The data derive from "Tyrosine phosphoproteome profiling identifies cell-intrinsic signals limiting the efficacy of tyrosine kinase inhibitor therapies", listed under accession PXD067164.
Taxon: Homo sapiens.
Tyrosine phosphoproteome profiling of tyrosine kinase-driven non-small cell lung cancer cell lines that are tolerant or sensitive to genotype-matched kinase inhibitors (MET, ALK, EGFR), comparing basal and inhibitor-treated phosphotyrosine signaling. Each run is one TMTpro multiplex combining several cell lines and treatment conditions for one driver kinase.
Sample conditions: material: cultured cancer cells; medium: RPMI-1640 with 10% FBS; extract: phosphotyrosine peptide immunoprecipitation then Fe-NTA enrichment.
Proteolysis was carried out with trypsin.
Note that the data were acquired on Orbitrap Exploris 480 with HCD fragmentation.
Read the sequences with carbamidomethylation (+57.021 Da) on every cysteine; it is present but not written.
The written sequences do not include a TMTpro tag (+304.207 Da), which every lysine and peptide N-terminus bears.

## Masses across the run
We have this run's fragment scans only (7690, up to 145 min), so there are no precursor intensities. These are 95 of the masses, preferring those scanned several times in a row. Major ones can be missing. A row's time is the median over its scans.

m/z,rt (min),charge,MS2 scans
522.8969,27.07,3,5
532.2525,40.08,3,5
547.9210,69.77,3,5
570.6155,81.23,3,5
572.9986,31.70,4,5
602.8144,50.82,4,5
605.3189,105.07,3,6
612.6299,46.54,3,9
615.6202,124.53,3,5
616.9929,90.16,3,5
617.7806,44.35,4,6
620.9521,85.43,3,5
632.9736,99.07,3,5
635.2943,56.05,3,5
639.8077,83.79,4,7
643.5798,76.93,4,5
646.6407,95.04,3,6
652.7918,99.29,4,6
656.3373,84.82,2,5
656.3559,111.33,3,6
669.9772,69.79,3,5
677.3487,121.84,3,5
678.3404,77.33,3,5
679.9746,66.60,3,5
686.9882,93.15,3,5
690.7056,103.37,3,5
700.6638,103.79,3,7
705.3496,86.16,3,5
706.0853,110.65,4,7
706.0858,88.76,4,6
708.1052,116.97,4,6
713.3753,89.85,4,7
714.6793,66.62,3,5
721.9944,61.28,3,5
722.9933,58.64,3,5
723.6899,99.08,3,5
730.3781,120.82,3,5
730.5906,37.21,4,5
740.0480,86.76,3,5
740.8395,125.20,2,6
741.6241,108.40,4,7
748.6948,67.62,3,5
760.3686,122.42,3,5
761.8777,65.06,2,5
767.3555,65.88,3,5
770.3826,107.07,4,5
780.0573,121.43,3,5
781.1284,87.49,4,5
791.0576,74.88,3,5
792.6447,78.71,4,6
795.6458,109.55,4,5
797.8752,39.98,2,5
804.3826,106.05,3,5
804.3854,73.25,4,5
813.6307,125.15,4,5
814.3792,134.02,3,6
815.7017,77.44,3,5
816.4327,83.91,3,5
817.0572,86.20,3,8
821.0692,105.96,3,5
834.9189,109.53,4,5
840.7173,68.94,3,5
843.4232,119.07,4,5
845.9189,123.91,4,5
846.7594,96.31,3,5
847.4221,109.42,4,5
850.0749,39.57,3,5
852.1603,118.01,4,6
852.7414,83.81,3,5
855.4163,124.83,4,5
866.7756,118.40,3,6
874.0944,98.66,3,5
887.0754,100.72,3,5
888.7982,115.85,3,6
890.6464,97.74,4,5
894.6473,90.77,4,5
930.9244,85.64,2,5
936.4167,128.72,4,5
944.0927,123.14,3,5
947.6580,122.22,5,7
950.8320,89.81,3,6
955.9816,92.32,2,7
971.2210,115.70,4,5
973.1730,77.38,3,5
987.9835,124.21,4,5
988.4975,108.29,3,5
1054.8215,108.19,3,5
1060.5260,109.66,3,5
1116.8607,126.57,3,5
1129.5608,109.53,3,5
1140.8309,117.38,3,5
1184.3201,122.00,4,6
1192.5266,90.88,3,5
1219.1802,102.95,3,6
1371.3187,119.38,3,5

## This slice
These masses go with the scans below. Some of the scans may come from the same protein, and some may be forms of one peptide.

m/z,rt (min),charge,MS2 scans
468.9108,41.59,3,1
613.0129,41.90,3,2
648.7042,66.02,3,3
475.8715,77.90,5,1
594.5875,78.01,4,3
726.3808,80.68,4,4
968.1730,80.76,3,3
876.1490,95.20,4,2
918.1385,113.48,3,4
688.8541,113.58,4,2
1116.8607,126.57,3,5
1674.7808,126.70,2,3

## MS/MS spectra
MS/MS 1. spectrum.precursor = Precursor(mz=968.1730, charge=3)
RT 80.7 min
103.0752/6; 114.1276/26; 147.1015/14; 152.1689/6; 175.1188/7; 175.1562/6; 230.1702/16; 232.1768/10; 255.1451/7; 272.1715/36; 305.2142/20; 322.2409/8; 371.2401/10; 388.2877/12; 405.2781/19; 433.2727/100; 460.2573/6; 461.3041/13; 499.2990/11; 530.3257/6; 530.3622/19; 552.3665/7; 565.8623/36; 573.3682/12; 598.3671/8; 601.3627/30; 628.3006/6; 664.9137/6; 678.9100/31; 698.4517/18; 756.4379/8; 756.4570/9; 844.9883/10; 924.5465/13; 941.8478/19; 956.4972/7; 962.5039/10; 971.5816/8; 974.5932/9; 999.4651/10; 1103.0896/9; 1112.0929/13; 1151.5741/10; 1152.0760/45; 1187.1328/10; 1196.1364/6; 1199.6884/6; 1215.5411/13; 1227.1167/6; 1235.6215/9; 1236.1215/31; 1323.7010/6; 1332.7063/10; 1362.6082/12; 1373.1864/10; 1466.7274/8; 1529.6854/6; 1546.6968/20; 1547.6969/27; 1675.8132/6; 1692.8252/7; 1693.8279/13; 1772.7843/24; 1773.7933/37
Peak labels: 175.1188 [y1 +R]; 272.1715 [y2 +P]; 371.2401 [y3 +V]; 499.2990 [y4 +Q]; 598.3671 [y5 +V]; 756.4379 [y7 +AS]; 999.4651 [y8 +Y[Phospho]]; 1215.5411 [y10 +SE]; 1362.6082 [y11 +F]; 1546.6968 [y13 +PS]; 1772.7843 [y15 +PE]; 1151.5741 [y17²⁺ +PK]; 1235.6215 [y19²⁺ +PA]; 433.2727 [b1 +Q]; 530.3257 [b2 +P]; 601.3627 [b3 +A]; 565.8623 [b5²⁺ +PK]; 678.9100 [b7²⁺ +PE]; 255.1451 [y2-NH3]; 1227.1167 [y19-NH3²⁺]; 405.2781 [a1]; 573.3682 [a3]; 962.5039 [p-NH3³⁺]; 530.3622 [internal PK]; 698.4517 [internal PAPK]; 756.4570 [internal PKPE]; 924.5465 [internal PAPKPE]; 305.2142 [whole tag]; 1547.6969 [y13+i]; 1773.7933 [y15+i]
Assignment: QPAPKPEPSFSEY[Phospho]ASVQVPR
Chance of being right: 99%
Competing matches: none
Protein: Tyrosine-protein phosphatase non-receptor type substrate 1 (SIRPA, P78324)

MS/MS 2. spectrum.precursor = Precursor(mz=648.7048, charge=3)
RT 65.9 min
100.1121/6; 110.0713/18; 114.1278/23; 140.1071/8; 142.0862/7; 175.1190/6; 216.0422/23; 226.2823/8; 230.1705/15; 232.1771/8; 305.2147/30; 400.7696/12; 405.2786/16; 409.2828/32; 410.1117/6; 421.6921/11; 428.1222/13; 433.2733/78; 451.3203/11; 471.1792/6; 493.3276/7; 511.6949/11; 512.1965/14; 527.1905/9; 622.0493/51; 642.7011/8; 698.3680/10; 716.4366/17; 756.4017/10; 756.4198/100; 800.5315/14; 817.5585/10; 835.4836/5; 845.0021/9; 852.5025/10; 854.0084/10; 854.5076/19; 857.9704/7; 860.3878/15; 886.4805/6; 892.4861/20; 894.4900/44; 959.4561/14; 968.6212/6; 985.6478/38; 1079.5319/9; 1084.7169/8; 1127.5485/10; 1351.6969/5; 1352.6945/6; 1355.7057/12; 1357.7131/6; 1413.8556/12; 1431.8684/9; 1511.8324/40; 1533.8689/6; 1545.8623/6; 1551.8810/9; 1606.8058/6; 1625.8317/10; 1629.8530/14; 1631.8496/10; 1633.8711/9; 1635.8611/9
Peak labels: 451.3203 [y1 +K]; 817.5585 [y4 +PLR]; 409.2828 [y4²⁺]; 985.6478 [y6 +PA]; 493.3276 [y6²⁺]; 1084.7169 [y7 +V]; 1511.8324 [y10 +PSY[Phospho]]; 756.4198 [y10²⁺]; 433.2733 [b1 +Q]; 860.3878 [b4 +PSY[Phospho]]; 959.4561 [b5 +V]; 1127.5485 [b7 +PA]; 800.5315 [y4-NH3]; 400.7696 [y4-NH3²⁺]; 968.6212 [y6-NH3]; 405.2786 [a1]; 642.7011 [p-H2O³⁺]; 410.1117 [internal PSY[Phospho]-H2O]; 428.1222 [internal PSY[Phospho]]; 527.1905 [internal PSY[Phospho]V]; 216.0422 [Y(ph) immonium]; 305.2147 [whole tag]
Assignment: QPSY[Phospho]VPAPLRK
Chance of being right: 99%
Competing matches: none
Protein: LIM domain only protein 7 (LMO7, Q8WWI1)

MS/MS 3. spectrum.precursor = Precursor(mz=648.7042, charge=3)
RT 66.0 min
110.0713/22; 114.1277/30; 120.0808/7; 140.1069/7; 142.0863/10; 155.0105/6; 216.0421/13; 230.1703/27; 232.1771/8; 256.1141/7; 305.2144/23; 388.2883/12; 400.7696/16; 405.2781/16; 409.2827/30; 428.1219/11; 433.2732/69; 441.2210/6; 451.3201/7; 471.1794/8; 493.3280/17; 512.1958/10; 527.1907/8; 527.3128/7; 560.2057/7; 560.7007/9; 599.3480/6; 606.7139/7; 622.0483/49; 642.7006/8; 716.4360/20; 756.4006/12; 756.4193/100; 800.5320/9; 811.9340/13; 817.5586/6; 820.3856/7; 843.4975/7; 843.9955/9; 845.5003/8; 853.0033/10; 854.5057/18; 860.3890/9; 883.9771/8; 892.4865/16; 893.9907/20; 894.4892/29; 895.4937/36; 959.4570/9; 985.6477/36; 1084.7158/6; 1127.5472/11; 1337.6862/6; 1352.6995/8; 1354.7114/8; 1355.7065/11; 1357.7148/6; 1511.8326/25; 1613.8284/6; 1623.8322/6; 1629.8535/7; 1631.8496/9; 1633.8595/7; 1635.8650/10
The same precursor as scan 2 and at about the same time. Shared peaks include scan 2's y1, y4, y4²⁺, y6, y6²⁺, y7, y10 and y10²⁺.
Peak labels: 451.3201 [y1 +K]; 817.5586 [y4 +PLR]; 409.2827 [y4²⁺]; 985.6477 [y6 +PA]; 493.3280 [y6²⁺]; 1084.7158 [y7 +V]; 1511.8326 [y10 +PSY[Phospho]]; 756.4193 [y10²⁺]; 433.2732 [b1 +Q]; 860.3890 [b4 +PSY[Phospho]]; 959.4570 [b5 +V]; 1127.5472 [b7 +PA]; 1337.6862 [b9 +PL]; 800.5320 [y4-NH3]; 400.7696 [y4-NH3²⁺]; 599.3480 [b3-H2O]; 405.2781 [a1]; 642.7006 [p-H2O³⁺]; 428.1219 [internal PSY[Phospho]]; 527.1907 [internal PSY[Phospho]V]; 216.0421 [Y(ph) immonium]; 305.2144 [whole tag]
Assignment: QPSY[Phospho]VPAPLRK
Chance of being right: 99%
Competing matches: none
Protein: LIM domain only protein 7 (LMO7, Q8WWI1)

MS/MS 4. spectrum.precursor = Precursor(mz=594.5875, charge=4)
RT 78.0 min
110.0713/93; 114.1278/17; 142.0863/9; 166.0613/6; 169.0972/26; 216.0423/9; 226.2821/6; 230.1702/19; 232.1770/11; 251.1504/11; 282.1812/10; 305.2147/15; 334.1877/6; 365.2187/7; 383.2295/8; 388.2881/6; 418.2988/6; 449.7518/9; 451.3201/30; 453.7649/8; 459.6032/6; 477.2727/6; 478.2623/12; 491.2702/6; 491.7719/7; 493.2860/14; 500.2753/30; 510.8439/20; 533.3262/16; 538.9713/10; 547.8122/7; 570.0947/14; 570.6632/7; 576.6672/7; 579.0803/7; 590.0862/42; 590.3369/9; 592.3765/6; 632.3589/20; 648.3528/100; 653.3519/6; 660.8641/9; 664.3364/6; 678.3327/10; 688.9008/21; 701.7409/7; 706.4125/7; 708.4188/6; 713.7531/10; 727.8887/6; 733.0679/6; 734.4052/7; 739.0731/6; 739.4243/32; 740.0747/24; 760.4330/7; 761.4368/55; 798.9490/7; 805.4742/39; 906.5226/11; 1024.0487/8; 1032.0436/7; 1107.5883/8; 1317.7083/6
Peak labels: 451.3201 [y1 +K]; 510.8439 [y3²⁺ +HK]; 632.3589 [y4²⁺ +Y[Phospho]]; 688.9008 [y5²⁺ +L]; 459.6032 [y5³⁺]; 739.4243 [y6²⁺ +T]; 493.2860 [y6³⁺]; 538.9713 [y7³⁺ +H]; 576.6672 [y8³⁺ +L]; 653.3519 [y10³⁺ +DD]; 418.2988 [b1 +L]; 533.3262 [b2 +D]; 648.3528 [b3 +D]; 761.4368 [b4 +L]; 449.7518 [b5²⁺ +H]; 500.2753 [b6²⁺ +T]; 678.3327 [b8²⁺ +LY[Phospho]]; 798.9490 [y7-H2O²⁺]; 491.2702 [b6-H2O²⁺]; 547.8122 [b7-H2O²⁺]; 570.0947 [p-H3PO4⁴⁺]; 590.0862 [p-H2O⁴⁺]; 590.3369 [p-NH3⁴⁺]; 251.1504 [internal LH]; 110.0713 [H immonium]; 216.0423 [Y(ph) immonium]; 305.2147 [whole tag]; 491.7719 [b6-H2O²⁺+i]
Assignment: LDDLHTLY[Phospho]HKK
Chance of being right: 99%
Competing matches: none
Protein: Golgi-associated PDZ and coiled-coil motif-containing protein (GOPC, Q9HD26)

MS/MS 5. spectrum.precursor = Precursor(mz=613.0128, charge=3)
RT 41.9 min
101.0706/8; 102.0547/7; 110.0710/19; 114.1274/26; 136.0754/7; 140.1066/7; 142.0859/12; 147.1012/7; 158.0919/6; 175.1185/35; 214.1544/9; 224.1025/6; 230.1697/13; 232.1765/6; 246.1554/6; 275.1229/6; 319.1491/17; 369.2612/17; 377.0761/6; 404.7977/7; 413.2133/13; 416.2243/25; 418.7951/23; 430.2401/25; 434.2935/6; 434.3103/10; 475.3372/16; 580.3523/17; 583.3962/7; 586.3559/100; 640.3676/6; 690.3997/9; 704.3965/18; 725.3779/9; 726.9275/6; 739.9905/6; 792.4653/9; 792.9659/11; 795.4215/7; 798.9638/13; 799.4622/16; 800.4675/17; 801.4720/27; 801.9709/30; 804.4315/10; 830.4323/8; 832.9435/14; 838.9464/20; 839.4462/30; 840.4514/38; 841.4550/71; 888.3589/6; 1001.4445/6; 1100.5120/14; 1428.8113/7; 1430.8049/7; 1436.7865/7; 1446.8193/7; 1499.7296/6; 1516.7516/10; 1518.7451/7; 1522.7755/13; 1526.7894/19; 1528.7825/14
Peak labels: 175.1185 [y1 +R]; 246.1554 [y2 +A]; 430.2401 [y4 +PS]; 888.3589 [y7 +Y[Phospho]SQ]; 1001.4445 [y8 +I]; 1100.5120 [y9 +V]; 369.2612 [b1²⁺ +K]; 418.7951 [b2²⁺ +V]; 475.3372 [b3²⁺ +I]; 640.3676 [b5²⁺ +Y[Phospho]S]; 704.3965 [b6²⁺ +Q]; 158.0919 [y1-NH3]; 413.2133 [y4-NH3]; 580.3523 [p-H3PO4³⁺]; 101.0706 [Q immonium]; 136.0754 [Y immonium]
Assignment: KVIY[Phospho]SQPSAR
Chance of being right: 99%
Competing matches: none
Protein: Junctional adhesion molecule A (F11R, Q9Y624)

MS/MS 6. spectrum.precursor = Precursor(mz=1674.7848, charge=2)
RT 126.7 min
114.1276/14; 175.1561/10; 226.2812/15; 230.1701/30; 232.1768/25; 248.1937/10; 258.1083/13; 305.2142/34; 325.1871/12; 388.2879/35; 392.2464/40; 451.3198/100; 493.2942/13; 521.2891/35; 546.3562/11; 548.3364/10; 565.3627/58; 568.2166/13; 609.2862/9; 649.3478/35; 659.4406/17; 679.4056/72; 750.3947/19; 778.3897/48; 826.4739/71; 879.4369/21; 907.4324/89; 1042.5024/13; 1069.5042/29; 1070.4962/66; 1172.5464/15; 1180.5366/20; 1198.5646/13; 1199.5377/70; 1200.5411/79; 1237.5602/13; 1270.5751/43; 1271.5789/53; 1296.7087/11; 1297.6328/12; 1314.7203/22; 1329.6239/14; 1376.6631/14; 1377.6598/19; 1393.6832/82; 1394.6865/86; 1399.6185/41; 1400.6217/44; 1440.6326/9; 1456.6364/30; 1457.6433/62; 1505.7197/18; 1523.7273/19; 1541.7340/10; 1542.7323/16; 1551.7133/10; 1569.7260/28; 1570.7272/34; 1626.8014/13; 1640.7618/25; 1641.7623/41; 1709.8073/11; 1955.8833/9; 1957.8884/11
Peak labels: 451.3198 [y1 +K]; 565.3627 [y2 +N]; 679.4056 [y3 +N]; 826.4739 [y4 +F]; 1069.5042 [y5 +Y[Phospho]]; 1393.6832 [y8 +PVQ]; 392.2464 [b1 +S]; 521.2891 [b2 +E]; 649.3478 [b3 +Q]; 778.3897 [b4 +E]; 907.4324 [b5 +E]; 1070.4962 [b6 +Y]; 1199.5377 [b7 +E]; 1270.5751 [b8 +A]; 1399.6185 [b9 +E]; 1456.6364 [b10 +G]; 1569.7260 [b11 +I]; 1640.7618 [b12 +A]; 1955.8833 [b14 +WE]; 548.3364 [y2-NH3]; 1180.5366 [y6-NH3]; 1376.6631 [y8-NH3]; 1551.7133 [b11-H2O]; 493.2942 [a2]; 750.3947 [a4]; 879.4369 [a5]; 1042.5024 [a6]; 1541.7340 [a11]; 258.1083 [internal EQ]; 325.1871 [internal PVQ]; 568.2166 [internal PVQY[Phospho]]; 305.2142 [whole tag]; 1200.5411 [b7+i]; 1271.5789 [b8+i]; 1377.6598 [y8-NH3+i]; 1394.6865 [y8+i]; 1400.6217 [b9+i]; 1542.7323 [a11+i]; 1570.7272 [b11+i]; 1641.7623 [b12+i]
Assignment: SEQEEYEAEGIAWEPVQY[Phospho]FNNK
Chance of being right: 99%
Competing matches: none
Protein: Unconventional myosin-Ic (MYO1C, O00159)

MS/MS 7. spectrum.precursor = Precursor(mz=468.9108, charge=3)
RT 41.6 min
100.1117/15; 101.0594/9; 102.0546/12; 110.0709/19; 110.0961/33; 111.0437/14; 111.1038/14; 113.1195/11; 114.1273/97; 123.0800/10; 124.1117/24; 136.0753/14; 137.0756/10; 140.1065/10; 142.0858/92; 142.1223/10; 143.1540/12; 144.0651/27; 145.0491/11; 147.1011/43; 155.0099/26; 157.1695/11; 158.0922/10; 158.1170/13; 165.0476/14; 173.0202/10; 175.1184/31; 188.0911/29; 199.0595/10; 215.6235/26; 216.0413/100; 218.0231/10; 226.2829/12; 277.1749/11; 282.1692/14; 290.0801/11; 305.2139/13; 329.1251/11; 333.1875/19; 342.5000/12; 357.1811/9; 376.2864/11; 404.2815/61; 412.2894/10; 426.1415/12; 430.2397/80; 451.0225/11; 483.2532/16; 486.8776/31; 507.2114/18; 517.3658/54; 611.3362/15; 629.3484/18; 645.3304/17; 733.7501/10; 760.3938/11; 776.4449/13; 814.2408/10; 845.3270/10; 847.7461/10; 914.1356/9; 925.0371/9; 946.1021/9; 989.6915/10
Peak labels: 175.1184 [y1 +R]; 333.1875 [y3 +SA]; 430.2397 [y4 +P]; 215.6235 [y4²⁺]; 645.3304 [y6 +SQ]; 404.2815 [b1 +V]; 517.3658 [b2 +I]; 760.3938 [b3 +Y[Phospho]]; 158.0922 [y1-NH3]; 376.2864 [a1]; 136.0753 [Y immonium]; 216.0413 [Y(ph) immonium]; 305.2139 [whole tag]
Assignment: VIY[Phospho]SQPSAR
Chance of being right: 99%
Competing matches: none
Protein: Junctional adhesion molecule A (F11R, Q9Y624)

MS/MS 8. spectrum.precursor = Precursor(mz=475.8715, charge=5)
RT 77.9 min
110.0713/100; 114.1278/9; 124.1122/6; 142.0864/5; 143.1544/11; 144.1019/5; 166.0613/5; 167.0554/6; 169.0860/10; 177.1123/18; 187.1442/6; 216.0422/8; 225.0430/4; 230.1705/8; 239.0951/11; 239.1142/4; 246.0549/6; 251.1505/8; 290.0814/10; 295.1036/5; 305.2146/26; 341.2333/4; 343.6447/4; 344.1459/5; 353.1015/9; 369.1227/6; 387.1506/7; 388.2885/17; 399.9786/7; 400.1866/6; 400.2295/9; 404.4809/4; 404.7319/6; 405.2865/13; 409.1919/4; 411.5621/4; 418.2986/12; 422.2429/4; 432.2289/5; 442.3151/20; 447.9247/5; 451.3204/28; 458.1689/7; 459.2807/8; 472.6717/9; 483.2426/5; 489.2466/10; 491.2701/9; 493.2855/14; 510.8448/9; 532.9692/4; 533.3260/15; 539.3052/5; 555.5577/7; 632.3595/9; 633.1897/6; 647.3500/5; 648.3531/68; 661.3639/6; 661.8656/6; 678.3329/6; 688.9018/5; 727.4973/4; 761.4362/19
The same neutral mass as scan 4, at another charge and at about the same time. Shared peaks include scan 4's b3, b4, b8²⁺, y1, y3²⁺, y4²⁺, y5²⁺ and y6³⁺.
Peak labels: 451.3204 [y1 +K]; 442.3151 [y2²⁺ +K]; 510.8448 [y3²⁺ +H]; 632.3595 [y4²⁺ +Y[Phospho]]; 688.9018 [y5²⁺ +L]; 493.2855 [y6³⁺ +T]; 418.2986 [b1 +L]; 533.3260 [b2 +D]; 648.3531 [b3 +D]; 761.4362 [b4 +L]; 678.3329 [b8²⁺]; 491.2701 [b6-H2O²⁺]; 239.1142 [internal HT]; 251.1505 [internal LH]; 344.1459 [internal DDL]; 458.1689 [internal TLY[Phospho]]; 110.0713 [H immonium]; 216.0422 [Y(ph) immonium]; 305.2146 [whole tag]
Assignment: LDDLHTLY[Phospho]HKK
Chance of being right: 95%
Competing matches: none
Protein: Golgi-associated PDZ and coiled-coil motif-containing protein (GOPC, Q9HD26)

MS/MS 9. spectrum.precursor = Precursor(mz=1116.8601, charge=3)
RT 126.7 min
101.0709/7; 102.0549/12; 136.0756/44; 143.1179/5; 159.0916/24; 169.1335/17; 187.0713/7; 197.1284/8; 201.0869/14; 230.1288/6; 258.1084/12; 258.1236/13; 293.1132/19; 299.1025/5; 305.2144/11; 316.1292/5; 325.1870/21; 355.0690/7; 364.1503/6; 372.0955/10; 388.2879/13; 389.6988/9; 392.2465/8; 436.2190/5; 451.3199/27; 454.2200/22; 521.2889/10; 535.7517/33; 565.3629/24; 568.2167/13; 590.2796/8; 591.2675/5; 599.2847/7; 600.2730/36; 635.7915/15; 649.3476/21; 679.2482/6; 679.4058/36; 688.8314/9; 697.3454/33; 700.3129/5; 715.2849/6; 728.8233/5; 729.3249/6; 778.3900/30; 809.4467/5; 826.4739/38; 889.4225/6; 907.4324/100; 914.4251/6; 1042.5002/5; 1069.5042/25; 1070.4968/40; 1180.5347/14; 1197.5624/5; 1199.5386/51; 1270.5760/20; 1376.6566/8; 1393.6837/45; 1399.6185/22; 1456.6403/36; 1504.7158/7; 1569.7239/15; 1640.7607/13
The same neutral mass as scan 6, in a different charge state and at about the same time. Recurring here: scan 6's b11, b12, y1, y2, y3, y4, y5 and y8.
Peak labels: 451.3199 [y1 +K]; 565.3629 [y2 +N]; 679.4058 [y3 +N]; 826.4739 [y4 +F]; 1069.5042 [y5 +Y[Phospho]]; 1197.5624 [y6 +Q]; 599.2847 [y6²⁺]; 1393.6837 [y8 +PV]; 697.3454 [y8²⁺]; 392.2465 [b1 +S]; 521.2889 [b2 +E]; 649.3476 [b3 +Q]; 778.3900 [b4 +E]; 907.4324 [b5 +E]; 1070.4968 [b6 +Y]; 1199.5386 [b7 +E]; 1270.5760 [b8 +A]; 1399.6185 [b9 +E]; 1456.6403 [b10 +G]; 1569.7239 [b11 +I]; 1640.7607 [b12 +A]; 809.4467 [y4-NH3]; 1180.5347 [y6-NH3]; 1376.6566 [y8-NH3]; 688.8314 [y8-NH3²⁺]; 1504.7158 [y9-H2O]; 889.4225 [b5-H2O]; 1042.5002 [a6]; 169.1335 [internal PV-CO]; 187.0713 [internal EG]; 197.1284 [internal PV]; 201.0869 [internal EA]; 230.1288 [internal AW-CO]; 258.1084 [internal EQ]; 258.1236 [internal AW]; 293.1132 [internal EY]; 316.1292 [internal WE]; 325.1870 [internal PVQ]; 364.1503 [internal YEA]; 372.0955 [internal QY[Phospho]]; 568.2167 [internal PVQY[Phospho]]; 715.2849 [internal PVQY[Phospho]F]; 101.0709 [Q immonium]; 102.0549 [E immonium]; 136.0756 [Y immonium]; 159.0916 [W immonium]; 305.2144 [whole tag]
Assignment: SEQEEYEAEGIAWEPVQY[Phospho]FNNK
Chance of being right: 99%
Competing matches: none
Protein: Unconventional myosin-Ic (MYO1C, O00159)

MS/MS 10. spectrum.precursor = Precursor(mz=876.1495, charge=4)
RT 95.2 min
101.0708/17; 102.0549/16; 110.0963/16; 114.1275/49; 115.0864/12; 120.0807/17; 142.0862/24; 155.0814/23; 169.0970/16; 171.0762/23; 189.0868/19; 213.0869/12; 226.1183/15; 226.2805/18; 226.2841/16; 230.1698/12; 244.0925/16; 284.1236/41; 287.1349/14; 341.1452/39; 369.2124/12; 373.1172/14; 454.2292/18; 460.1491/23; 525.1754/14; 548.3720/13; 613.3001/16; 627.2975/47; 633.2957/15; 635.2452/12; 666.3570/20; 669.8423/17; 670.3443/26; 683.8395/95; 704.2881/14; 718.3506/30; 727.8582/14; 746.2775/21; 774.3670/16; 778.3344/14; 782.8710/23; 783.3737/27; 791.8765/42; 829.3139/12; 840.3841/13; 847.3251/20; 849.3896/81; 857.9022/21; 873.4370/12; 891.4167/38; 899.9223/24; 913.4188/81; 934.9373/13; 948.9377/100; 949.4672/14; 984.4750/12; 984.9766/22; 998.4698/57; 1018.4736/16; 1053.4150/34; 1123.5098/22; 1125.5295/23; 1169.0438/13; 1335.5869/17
Peak labels: 1053.4150 [y10]; 778.3344 [b3 +Y[Phospho]TE]; 891.4167 [b4 +L]; 1125.5295 [b6 +PH]; 627.2975 [b8²⁺ +GA]; 683.8395 [b9²⁺ +I]; 791.8765 [b11²⁺ +SE]; 849.3896 [b12²⁺ +D]; 913.4188 [b13²⁺ +Q]; 948.9377 [b14²⁺ +A]; 998.4698 [b15²⁺ +V]; 102.0549 [y1-H2O]; 189.0868 [y2-H2O]; 718.3506 [b10-H2O²⁺]; 782.8710 [b11-H2O²⁺]; 840.3841 [b12-H2O²⁺]; 1018.4736 [b16-NH3²⁺]; 155.0814 [internal GP]; 169.0970 [internal PA]; 226.1183 [internal GPA]; 244.0925 [internal DQ]; 284.1236 [internal PAD]; 287.1349 [internal TGQ]; 341.1452 [internal GPAD]; 373.1172 [internal PCD]; 460.1491 [internal PCDS]; 101.0708 [Q immonium]; 783.3737 [b11-H2O²⁺+i]
Assignment: Y[Phospho]TELPHGAISEDQAVGPADIPCDSTGQTST
Chance of being right: 90%
Competing matches: none
Protein: dCTP pyrophosphatase 1 (DCTPP1, Q9H773)

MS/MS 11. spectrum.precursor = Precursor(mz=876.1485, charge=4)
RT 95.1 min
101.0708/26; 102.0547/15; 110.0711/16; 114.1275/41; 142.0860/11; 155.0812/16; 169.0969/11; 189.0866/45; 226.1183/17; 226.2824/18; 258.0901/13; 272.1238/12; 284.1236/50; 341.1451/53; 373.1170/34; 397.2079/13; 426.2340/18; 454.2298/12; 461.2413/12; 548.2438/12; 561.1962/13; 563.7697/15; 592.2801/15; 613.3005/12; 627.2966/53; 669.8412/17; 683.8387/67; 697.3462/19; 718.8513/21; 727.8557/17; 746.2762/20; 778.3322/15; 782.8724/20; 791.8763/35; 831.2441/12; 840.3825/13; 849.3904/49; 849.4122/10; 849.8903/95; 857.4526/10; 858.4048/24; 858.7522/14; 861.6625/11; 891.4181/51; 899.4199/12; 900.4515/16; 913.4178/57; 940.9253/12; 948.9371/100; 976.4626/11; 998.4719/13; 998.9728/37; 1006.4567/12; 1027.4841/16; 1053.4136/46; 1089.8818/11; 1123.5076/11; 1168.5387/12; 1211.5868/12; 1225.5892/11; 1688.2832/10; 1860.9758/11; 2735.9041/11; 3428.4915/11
The same precursor as scan 10 and at about the same time. The peaks in common include scan 10's b8²⁺, b9²⁺, b11²⁺, b12²⁺, b13²⁺, b14²⁺, b15²⁺ and y10.
Peak labels: 1053.4136 [y10]; 548.2438 [b1 +Y[Phospho]]; 778.3322 [b3 +TE]; 891.4181 [b4 +L]; 627.2966 [b8²⁺]; 683.8387 [b9²⁺ +I]; 791.8763 [b11²⁺ +SE]; 849.3904 [b12²⁺ +D]; 913.4178 [b13²⁺ +Q]; 948.9371 [b14²⁺ +A]; 998.4719 [b15²⁺ +V]; 1168.5387 [b19²⁺]; 102.0547 [y1-H2O]; 189.0866 [y2-H2O]; 782.8724 [b11-H2O²⁺]; 840.3825 [b12-H2O²⁺]; 155.0812 [internal GP]; 169.0969 [internal PA]; 226.1183 [internal GPA]; 258.0901 [internal PC]; 284.1236 [internal PAD]; 341.1451 [internal GPAD]; 373.1170 [internal PCD]; 397.2079 [internal PADI]; 561.1962 [internal PCDST]; 101.0708 [Q immonium]; 110.0711 [H immonium]; 849.8903 [b12²⁺+i]
Assignment: Y[Phospho]TELPHGAISEDQAVGPADIPCDSTGQTST
Chance of being right: 90%
Competing matches: none
Protein: dCTP pyrophosphatase 1 (DCTPP1, Q9H773)

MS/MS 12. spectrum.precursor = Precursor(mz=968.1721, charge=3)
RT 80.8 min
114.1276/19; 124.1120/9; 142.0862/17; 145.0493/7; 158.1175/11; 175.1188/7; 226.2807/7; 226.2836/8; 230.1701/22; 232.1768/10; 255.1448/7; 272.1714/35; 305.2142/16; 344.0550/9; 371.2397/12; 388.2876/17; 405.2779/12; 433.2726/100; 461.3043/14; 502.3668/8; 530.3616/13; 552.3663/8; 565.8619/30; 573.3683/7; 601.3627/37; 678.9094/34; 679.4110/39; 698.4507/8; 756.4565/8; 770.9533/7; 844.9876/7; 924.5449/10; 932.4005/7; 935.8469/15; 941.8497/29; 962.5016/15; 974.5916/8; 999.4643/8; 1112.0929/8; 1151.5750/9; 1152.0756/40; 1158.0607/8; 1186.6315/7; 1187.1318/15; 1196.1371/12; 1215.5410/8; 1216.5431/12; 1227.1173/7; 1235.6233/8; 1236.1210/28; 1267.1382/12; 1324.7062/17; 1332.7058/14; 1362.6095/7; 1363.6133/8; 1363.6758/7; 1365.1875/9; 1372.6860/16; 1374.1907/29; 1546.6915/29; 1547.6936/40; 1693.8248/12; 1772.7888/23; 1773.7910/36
Same precursor as scan 1 and at about the same time. Shared peaks include that scan's y3, y8, y10, y11, y13, y15, y17²⁺ and y19²⁺.
Peak labels: 175.1188 [y1 +R]; 272.1714 [y2 +P]; 371.2397 [y3 +V]; 999.4643 [y8]; 1215.5410 [y10 +SE]; 1362.6095 [y11 +F]; 1546.6915 [y13 +PS]; 1772.7888 [y15 +PE]; 1151.5750 [y17²⁺ +PK]; 1235.6233 [y19²⁺ +PA]; 433.2726 [b1 +Q]; 601.3627 [b3 +PA]; 565.8619 [b5²⁺ +PK]; 678.9094 [b7²⁺ +PE]; 770.9533 [b9²⁺ +PS]; 255.1448 [y2-NH3]; 1227.1173 [y19-NH3²⁺]; 405.2779 [a1]; 573.3683 [a3]; 962.5016 [p-NH3³⁺]; 698.4507 [internal PAPK]; 756.4565 [internal PKPE]; 924.5449 [internal PAPKPE]; 305.2142 [whole tag]; 679.4110 [b7²⁺+i]; 1363.6133 [y11+i]; 1547.6936 [y13+i]; 1773.7910 [y15+i]
Assignment: QPAPKPEPSFSEY[Phospho]ASVQVPR
Chance of being right: 99%
Competing matches: none
Protein: Tyrosine-protein phosphatase non-receptor type substrate 1 (SIRPA, P78324)

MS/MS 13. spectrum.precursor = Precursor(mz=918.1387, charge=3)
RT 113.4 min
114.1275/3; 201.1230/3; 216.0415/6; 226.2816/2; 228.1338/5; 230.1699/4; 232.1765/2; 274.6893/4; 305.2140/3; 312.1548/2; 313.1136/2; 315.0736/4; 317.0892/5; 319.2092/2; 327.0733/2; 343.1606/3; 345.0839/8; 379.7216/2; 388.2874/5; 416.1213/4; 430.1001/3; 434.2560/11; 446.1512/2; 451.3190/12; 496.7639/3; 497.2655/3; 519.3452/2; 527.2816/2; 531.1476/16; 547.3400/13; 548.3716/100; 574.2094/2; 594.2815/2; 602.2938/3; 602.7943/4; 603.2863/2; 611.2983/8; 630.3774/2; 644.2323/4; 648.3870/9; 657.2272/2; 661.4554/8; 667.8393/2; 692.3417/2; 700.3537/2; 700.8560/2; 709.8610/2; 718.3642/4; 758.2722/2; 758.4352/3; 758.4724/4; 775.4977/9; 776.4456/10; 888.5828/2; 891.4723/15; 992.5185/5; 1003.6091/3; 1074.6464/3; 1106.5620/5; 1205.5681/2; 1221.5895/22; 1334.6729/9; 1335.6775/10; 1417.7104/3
Peak labels: 451.3190 [y1 +K]; 548.3716 [y2 +P]; 274.6893 [y2²⁺]; 661.4554 [y3 +L]; 775.4977 [y4 +N]; 888.5828 [y5 +L]; 1003.6091 [y6 +D]; 1074.6464 [y7 +A]; 709.8610 [y9²⁺ +TY[Phospho]]; 434.2560 [b1 +E]; 547.3400 [b2 +I]; 648.3870 [b3 +T]; 776.4456 [b4 +Q]; 891.4723 [b5 +D]; 992.5185 [b6 +T]; 1106.5620 [b7 +N]; 1221.5895 [b8 +D]; 1334.6729 [b9 +I]; 758.4724 [y4-NH3]; 700.8560 [y9-H2O²⁺]; 630.3774 [b3-H2O]; 758.4352 [b4-H2O]; 1417.7104 [b10-H2O]; 519.3452 [a2]; 228.1338 [internal LN]; 315.0736 [internal Y[Phospho]A]; 317.0892 [internal TY[Phospho]-CO]; 327.0733 [internal TY[Phospho]-H2O]; 343.1606 [internal NDI]; 345.0839 [internal TY[Phospho]]; 416.1213 [internal TY[Phospho]A]; 430.1001 [internal Y[Phospho]AD]; 446.1512 [internal DTND]; 531.1476 [internal TY[Phospho]AD]; 216.0415 [Y(ph) immonium]; 305.2140 [whole tag]; 1335.6775 [b9+i]
Assignment: EITQDTNDITY[Phospho]ADLNLPK
Chance of being right: 98%
Competing matches: none
Protein: Tyrosine-protein phosphatase non-receptor type substrate 1 (SIRPA, P78324)

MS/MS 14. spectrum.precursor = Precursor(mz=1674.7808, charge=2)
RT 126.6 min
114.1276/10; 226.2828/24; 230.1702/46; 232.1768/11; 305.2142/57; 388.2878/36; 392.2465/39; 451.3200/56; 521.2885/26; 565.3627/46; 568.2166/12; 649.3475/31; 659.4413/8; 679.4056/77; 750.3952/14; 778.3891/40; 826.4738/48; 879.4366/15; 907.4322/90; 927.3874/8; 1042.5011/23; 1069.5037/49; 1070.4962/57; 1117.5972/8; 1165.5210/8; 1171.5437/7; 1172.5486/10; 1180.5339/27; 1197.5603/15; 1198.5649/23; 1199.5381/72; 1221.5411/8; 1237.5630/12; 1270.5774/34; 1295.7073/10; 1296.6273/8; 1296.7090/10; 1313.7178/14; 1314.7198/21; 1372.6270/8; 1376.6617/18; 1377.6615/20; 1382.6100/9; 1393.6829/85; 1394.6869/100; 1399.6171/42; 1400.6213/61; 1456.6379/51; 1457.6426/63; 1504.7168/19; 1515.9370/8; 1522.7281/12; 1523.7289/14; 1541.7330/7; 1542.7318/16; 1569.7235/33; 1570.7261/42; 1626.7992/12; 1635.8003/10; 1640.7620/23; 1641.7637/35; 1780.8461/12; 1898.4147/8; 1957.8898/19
The same precursor as scan 6 and at about the same time. The peaks in common include scan 6's b11, b12, y1, y2, y3, y4, y5 and y8.
Peak labels: 451.3200 [y1 +K]; 565.3627 [y2 +N]; 679.4056 [y3 +N]; 826.4738 [y4 +F]; 1069.5037 [y5 +Y[Phospho]]; 1197.5603 [y6 +Q]; 1296.6273 [y7 +V]; 1393.6829 [y8 +P]; 1522.7281 [y9 +E]; 392.2465 [b1 +S]; 521.2885 [b2 +E]; 649.3475 [b3 +Q]; 778.3891 [b4 +E]; 907.4322 [b5 +E]; 1070.4962 [b6 +Y]; 1199.5381 [b7 +E]; 1270.5774 [b8 +A]; 1399.6171 [b9 +E]; 1456.6379 [b10 +G]; 1569.7235 [b11 +I]; 1640.7620 [b12 +A]; 1180.5339 [y6-NH3]; 1376.6617 [y8-NH3]; 1504.7168 [y9-H2O]; 750.3952 [a4]; 879.4366 [a5]; 1042.5011 [a6]; 1171.5437 [a7]; 1541.7330 [a11]; 568.2166 [internal PVQY[Phospho]]; 305.2142 [whole tag]; 1172.5486 [a7+i]; 1198.5649 [y6+i]; 1377.6615 [y8-NH3+i]; 1394.6869 [y8+i]; 1400.6213 [b9+i]; 1457.6426 [b10+i]; 1523.7289 [y9+i]; 1570.7261 [b11+i]; 1641.7637 [b12+i]
Assignment: SEQEEYEAEGIAWEPVQY[Phospho]FNNK
Chance of being right: 99%
Competing matches: none
Protein: Unconventional myosin-Ic (MYO1C, O00159)

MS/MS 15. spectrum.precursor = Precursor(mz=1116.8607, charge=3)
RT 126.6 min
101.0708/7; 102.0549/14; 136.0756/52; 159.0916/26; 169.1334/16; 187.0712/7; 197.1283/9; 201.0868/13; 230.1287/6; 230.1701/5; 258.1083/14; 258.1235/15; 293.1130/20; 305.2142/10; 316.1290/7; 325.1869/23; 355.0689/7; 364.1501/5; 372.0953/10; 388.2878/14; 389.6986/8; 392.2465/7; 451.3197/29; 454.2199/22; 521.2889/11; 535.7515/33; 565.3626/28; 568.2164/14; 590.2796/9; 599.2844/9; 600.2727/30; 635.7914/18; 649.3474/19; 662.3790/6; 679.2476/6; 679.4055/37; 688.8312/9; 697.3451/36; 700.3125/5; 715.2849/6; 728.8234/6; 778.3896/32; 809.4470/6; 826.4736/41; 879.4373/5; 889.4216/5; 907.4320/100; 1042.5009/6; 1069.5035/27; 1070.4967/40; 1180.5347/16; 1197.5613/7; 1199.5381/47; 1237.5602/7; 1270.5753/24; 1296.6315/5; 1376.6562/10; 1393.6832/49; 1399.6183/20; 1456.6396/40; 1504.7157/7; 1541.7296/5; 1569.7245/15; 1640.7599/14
The same precursor as scan 9 and at about the same time. The peaks in common include scan 9's y2, y3, y4, y5, y6, y6²⁺, y8 and y8²⁺.
Peak labels: 451.3197 [y1 +K]; 565.3626 [y2 +N]; 679.4055 [y3 +N]; 826.4736 [y4 +F]; 1069.5035 [y5 +Y[Phospho]]; 1197.5613 [y6 +Q]; 599.2844 [y6²⁺]; 1296.6315 [y7 +V]; 1393.6832 [y8 +P]; 697.3451 [y8²⁺]; 392.2465 [b1 +S]; 521.2889 [b2 +E]; 649.3474 [b3 +Q]; 778.3896 [b4 +E]; 907.4320 [b5 +E]; 1070.4967 [b6 +Y]; 1199.5381 [b7 +E]; 1270.5753 [b8 +A]; 1399.6183 [b9 +E]; 1456.6396 [b10 +G]; 1569.7245 [b11 +I]; 1640.7599 [b12 +A]; 662.3790 [y3-NH3]; 809.4470 [y4-NH3]; 1180.5347 [y6-NH3]; 1376.6562 [y8-NH3]; 688.8312 [y8-NH3²⁺]; 1504.7157 [y9-H2O]; 889.4216 [b5-H2O]; 879.4373 [a5]; 1042.5009 [a6]; 1541.7296 [a11]; 169.1334 [internal PV-CO]; 187.0712 [internal EG]; 197.1283 [internal PV]; 201.0868 [internal EA]; 230.1287 [internal AW-CO]; 258.1083 [internal EQ]; 258.1235 [internal AW]; 293.1130 [internal EY]; 316.1290 [internal WE]; 325.1869 [internal PVQ]; 364.1501 [internal YEA]; 372.0953 [internal QY[Phospho]]; 568.2164 [internal PVQY[Phospho]]; 715.2849 [internal PVQY[Phospho]F]; 101.0708 [Q immonium]; 102.0549 [E immonium]; 136.0756 [Y immonium]; 159.0916 [W immonium]; 305.2142 [whole tag]
Assignment: SEQEEYEAEGIAWEPVQY[Phospho]FNNK
Chance of being right: 99%
Competing matches: none
Protein: Unconventional myosin-Ic (MYO1C, O00159)

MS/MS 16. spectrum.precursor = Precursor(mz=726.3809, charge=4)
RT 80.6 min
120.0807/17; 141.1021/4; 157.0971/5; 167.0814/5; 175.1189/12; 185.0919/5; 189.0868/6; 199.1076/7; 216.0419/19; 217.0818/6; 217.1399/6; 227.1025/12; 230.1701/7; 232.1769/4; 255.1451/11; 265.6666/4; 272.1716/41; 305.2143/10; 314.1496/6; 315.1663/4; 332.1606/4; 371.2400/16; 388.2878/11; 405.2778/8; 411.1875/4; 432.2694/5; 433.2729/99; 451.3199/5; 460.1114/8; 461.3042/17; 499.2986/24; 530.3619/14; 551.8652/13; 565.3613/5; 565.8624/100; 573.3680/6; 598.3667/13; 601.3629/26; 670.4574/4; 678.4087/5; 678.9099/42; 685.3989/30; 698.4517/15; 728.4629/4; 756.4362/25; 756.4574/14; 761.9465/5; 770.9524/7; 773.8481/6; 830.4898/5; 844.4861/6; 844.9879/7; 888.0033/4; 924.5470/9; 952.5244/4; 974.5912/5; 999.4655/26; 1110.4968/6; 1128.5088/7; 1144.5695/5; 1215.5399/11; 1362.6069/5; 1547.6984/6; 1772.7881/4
Same neutral mass as scan 12, at another charge and at about the same time. Recurring here: scan 12's b9²⁺, y1, y2, y3, y8, y10, y11 and y15.
Peak labels: 175.1189 [y1 +R]; 272.1716 [y2 +P]; 371.2400 [y3 +V]; 499.2986 [y4 +Q]; 598.3667 [y5 +V]; 685.3989 [y6 +S]; 756.4362 [y7 +A]; 999.4655 [y8 +Y[Phospho]]; 1128.5088 [y9 +E]; 1215.5399 [y10 +S]; 1362.6069 [y11 +F]; 773.8481 [y13²⁺ +PS]; 1772.7881 [y15 +PE]; 433.2729 [b1 +Q]; 601.3629 [b3 +PA]; 565.8624 [b5²⁺ +PK]; 678.9099 [b7²⁺ +PE]; 770.9524 [b9²⁺ +PS]; 844.4861 [b10²⁺ +F]; 888.0033 [b11²⁺ +S]; 952.5244 [b12²⁺ +E]; 255.1451 [y2-NH3]; 1110.4968 [y9-H2O]; 761.9465 [b9-H2O²⁺]; 1144.5695 [b15-NH3²⁺]; 405.2778 [a1]; 573.3680 [a3]; 157.0971 [internal PS-CO]; 167.0814 [internal PS-H2O]; 185.0919 [internal PS]; 189.0868 [internal SE-CO]; 199.1076 [internal PE-CO]; 217.0818 [internal SE]; 227.1025 [internal PE]; 314.1496 [internal PSF-H2O]; 315.1663 [internal SVQ]; 332.1606 [internal PSF]; 411.1875 [internal PEPS]; 460.1114 [internal SEY[Phospho]]; 530.3619 [internal PK]; 698.4517 [internal PAPK]; 756.4574 [internal PKPE]; 924.5470 [internal PAPKPE]; 120.0807 [F immonium]; 216.0419 [Y(ph) immonium]; 305.2143 [whole tag]; 844.9879 [b10²⁺+i]
Assignment: QPAPKPEPSFSEY[Phospho]ASVQVPR
Chance of being right: 99%
Competing matches: none
Protein: Tyrosine-protein phosphatase non-receptor type substrate 1 (SIRPA, P78324)

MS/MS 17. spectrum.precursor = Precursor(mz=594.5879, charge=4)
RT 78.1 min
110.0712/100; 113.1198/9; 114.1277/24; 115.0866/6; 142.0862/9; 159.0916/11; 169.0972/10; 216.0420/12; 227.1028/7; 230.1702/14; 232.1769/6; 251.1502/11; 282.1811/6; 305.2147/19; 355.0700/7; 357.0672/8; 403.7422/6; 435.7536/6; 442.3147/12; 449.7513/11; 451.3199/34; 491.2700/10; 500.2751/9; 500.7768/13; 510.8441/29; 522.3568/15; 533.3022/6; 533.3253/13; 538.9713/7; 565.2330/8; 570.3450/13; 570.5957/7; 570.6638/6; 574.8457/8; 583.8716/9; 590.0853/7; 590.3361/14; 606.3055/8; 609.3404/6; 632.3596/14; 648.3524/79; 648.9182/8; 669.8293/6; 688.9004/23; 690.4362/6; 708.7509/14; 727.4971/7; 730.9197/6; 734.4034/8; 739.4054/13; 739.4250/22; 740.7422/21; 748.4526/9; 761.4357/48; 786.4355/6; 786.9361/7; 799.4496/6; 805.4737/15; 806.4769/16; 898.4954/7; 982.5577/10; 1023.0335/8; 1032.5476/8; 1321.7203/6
Same neutral mass as scan 8, in a different charge state and at about the same time. The peaks in common include scan 8's b2, b3, b4, y1, y2²⁺, y3²⁺, y4²⁺ and y5²⁺.
Peak labels: 451.3199 [y1 +K]; 442.3147 [y2²⁺ +K]; 510.8441 [y3²⁺ +H]; 632.3596 [y4²⁺ +Y[Phospho]]; 688.9004 [y5²⁺ +L]; 739.4250 [y6²⁺ +T]; 538.9713 [y7³⁺ +H]; 533.3253 [b2 +LD]; 648.3524 [b3 +D]; 761.4357 [b4 +L]; 898.4954 [b5 +H]; 449.7513 [b5²⁺]; 500.2751 [b6²⁺ +T]; 491.2700 [b6-H2O²⁺]; 590.0853 [p-H2O⁴⁺]; 590.3361 [p-NH3⁴⁺]; 251.1502 [internal LH]; 110.0712 [H immonium]; 216.0420 [Y(ph) immonium]; 305.2147 [whole tag]
Assignment: LDDLHTLY[Phospho]HKK
Chance of being right: 98%
Competing matches: none
Protein: Golgi-associated PDZ and coiled-coil motif-containing protein (GOPC, Q9HD26)

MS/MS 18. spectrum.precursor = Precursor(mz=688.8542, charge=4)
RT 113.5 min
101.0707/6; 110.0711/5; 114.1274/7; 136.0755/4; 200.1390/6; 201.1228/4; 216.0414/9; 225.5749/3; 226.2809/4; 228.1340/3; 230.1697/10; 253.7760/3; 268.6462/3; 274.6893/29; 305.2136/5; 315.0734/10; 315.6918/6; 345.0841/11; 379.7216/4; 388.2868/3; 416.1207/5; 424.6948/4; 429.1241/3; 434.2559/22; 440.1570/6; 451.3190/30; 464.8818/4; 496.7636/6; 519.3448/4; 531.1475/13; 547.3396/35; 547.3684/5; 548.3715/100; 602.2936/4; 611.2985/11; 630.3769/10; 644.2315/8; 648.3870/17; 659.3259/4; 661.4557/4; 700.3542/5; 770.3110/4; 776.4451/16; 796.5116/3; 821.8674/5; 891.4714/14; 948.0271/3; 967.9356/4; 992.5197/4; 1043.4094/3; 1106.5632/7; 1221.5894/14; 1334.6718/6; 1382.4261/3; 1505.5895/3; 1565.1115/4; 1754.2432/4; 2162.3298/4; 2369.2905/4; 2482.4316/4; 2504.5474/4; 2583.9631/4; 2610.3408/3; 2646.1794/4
The same neutral mass as scan 13, at another charge and at about the same time. The peaks in common include that scan's b6, b7, b8, b9, y1, y2, y2²⁺ and y3.
Peak labels: 451.3190 [y1 +K]; 548.3715 [y2 +P]; 274.6893 [y2²⁺]; 661.4557 [y3 +L]; 434.2559 [b1 +E]; 547.3396 [b2 +I]; 648.3870 [b3 +T]; 776.4451 [b4 +Q]; 891.4714 [b5 +D]; 992.5197 [b6 +T]; 1106.5632 [b7 +N]; 1221.5894 [b8 +D]; 1334.6718 [b9 +I]; 630.3769 [b3-H2O]; 519.3448 [a2]; 200.1390 [internal LN-CO]; 228.1340 [internal LN]; 315.0734 [internal Y[Phospho]A]; 345.0841 [internal TY[Phospho]]; 416.1207 [internal TY[Phospho]A]; 531.1475 [internal TY[Phospho]AD]; 101.0707 [Q immonium]; 136.0755 [Y immonium]; 216.0414 [Y(ph) immonium]; 305.2136 [whole tag]
Assignment: EITQDTNDITY[Phospho]ADLNLPK
Chance of being right: 90%
Competing matches: EITQDTNDIT[Phospho]YADLNLPK (prob. 10%)
The peaks do not settle the modification site.
Protein: Tyrosine-protein phosphatase non-receptor type substrate 1 (SIRPA, P78324)

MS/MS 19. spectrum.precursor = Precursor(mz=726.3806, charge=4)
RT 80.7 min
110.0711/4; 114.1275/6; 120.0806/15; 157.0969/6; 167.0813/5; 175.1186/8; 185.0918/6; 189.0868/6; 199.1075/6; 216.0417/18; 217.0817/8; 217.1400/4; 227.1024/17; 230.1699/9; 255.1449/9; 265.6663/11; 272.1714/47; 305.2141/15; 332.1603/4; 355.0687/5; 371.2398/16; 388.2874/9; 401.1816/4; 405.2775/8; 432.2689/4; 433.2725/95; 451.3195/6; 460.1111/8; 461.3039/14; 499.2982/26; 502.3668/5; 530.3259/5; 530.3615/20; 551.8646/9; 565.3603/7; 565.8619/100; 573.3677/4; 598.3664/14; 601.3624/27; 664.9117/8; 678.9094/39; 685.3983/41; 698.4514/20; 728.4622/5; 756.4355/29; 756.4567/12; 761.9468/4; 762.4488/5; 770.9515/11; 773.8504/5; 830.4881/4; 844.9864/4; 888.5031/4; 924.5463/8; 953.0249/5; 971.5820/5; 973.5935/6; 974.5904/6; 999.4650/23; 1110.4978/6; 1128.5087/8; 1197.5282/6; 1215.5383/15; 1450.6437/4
The same neutral mass as scan 12, at another charge and at about the same time. Recurring here: that scan's b5²⁺, b7²⁺, b9²⁺, y1, y2, y3, y8 and y10.
Peak labels: 175.1186 [y1 +R]; 272.1714 [y2 +P]; 371.2398 [y3 +V]; 499.2982 [y4 +Q]; 598.3664 [y5 +V]; 685.3983 [y6 +S]; 756.4355 [y7 +A]; 999.4650 [y8 +Y[Phospho]]; 1128.5087 [y9 +E]; 1215.5383 [y10 +S]; 773.8504 [y13²⁺ +PSF]; 433.2725 [b1 +Q]; 530.3259 [b2 +P]; 601.3624 [b3 +A]; 565.8619 [b5²⁺ +PK]; 678.9094 [b7²⁺ +PE]; 770.9515 [b9²⁺ +PS]; 255.1449 [y2-NH3]; 1110.4978 [y9-H2O]; 1197.5282 [y10-H2O]; 761.9468 [b9-H2O²⁺]; 405.2775 [a1]; 573.3677 [a3]; 157.0969 [internal PS-CO]; 167.0813 [internal PS-H2O]; 185.0918 [internal PS]; 189.0868 [internal SE-CO]; 199.1075 [internal PE-CO]; 217.0817 [internal SE]; 227.1024 [internal PE]; 332.1603 [internal PSF]; 460.1111 [internal SEY[Phospho]]; 502.3668 [internal PK-CO]; 530.3615 [internal PK]; 698.4514 [internal PAPK]; 756.4567 [internal PKPE]; 924.5463 [internal PAPKPE]; 120.0806 [F immonium]; 216.0417 [Y(ph) immonium]; 305.2141 [whole tag]; 762.4488 [b9-H2O²⁺+i]
Assignment: QPAPKPEPSFSEY[Phospho]ASVQVPR
Chance of being right: 99%
Competing matches: none
Protein: Tyrosine-protein phosphatase non-receptor type substrate 1 (SIRPA, P78324)

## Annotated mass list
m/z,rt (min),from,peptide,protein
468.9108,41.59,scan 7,VIY[Phospho]SQPSAR,F11R
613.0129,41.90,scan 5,KVIY[Phospho]SQPSAR,F11R
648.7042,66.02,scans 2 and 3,QPSY[Phospho]VPAPLRK,LMO7
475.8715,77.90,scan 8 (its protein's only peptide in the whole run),LDDLHTLY[Phospho]HKK,GOPC (rests on one peptide)
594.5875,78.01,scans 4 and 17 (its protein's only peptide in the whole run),LDDLHTLY[Phospho]HKK,GOPC (rests on one peptide)
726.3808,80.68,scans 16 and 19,QPAPKPEPSFSEY[Phospho]ASVQVPR,SIRPA
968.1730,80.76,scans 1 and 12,QPAPKPEPSFSEY[Phospho]ASVQVPR,SIRPA
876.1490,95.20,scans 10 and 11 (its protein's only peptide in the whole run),Y[Phospho]TELPHGAISEDQAVGPADIPCDSTGQTST,DCTPP1 (rests on one peptide)
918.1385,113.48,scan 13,EITQDTNDITY[Phospho]ADLNLPK,SIRPA
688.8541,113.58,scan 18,EITQDTNDITY[Phospho]ADLNLPK (site uncertain),SIRPA
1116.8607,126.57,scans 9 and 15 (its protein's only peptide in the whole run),SEQEEYEAEGIAWEPVQY[Phospho]FNNK,MYO1C (rests on one peptide)
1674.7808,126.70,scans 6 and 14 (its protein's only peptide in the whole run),SEQEEYEAEGIAWEPVQY[Phospho]FNNK,MYO1C (rests on one peptide)

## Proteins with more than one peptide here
- Scans 1, 12, 13, 16, 18 and 19: 2 peptides of Tyrosine-protein phosphatase non-receptor type substrate 1 (SIRPA, P78324). These scans cover residues 419-436 and 484-503 of its 504 residues.
- Scans 5 and 7: 2 peptides of Junctional adhesion molecule A (F11R, Q9Y624). These scans cover residues 277-286 of its 299 residues.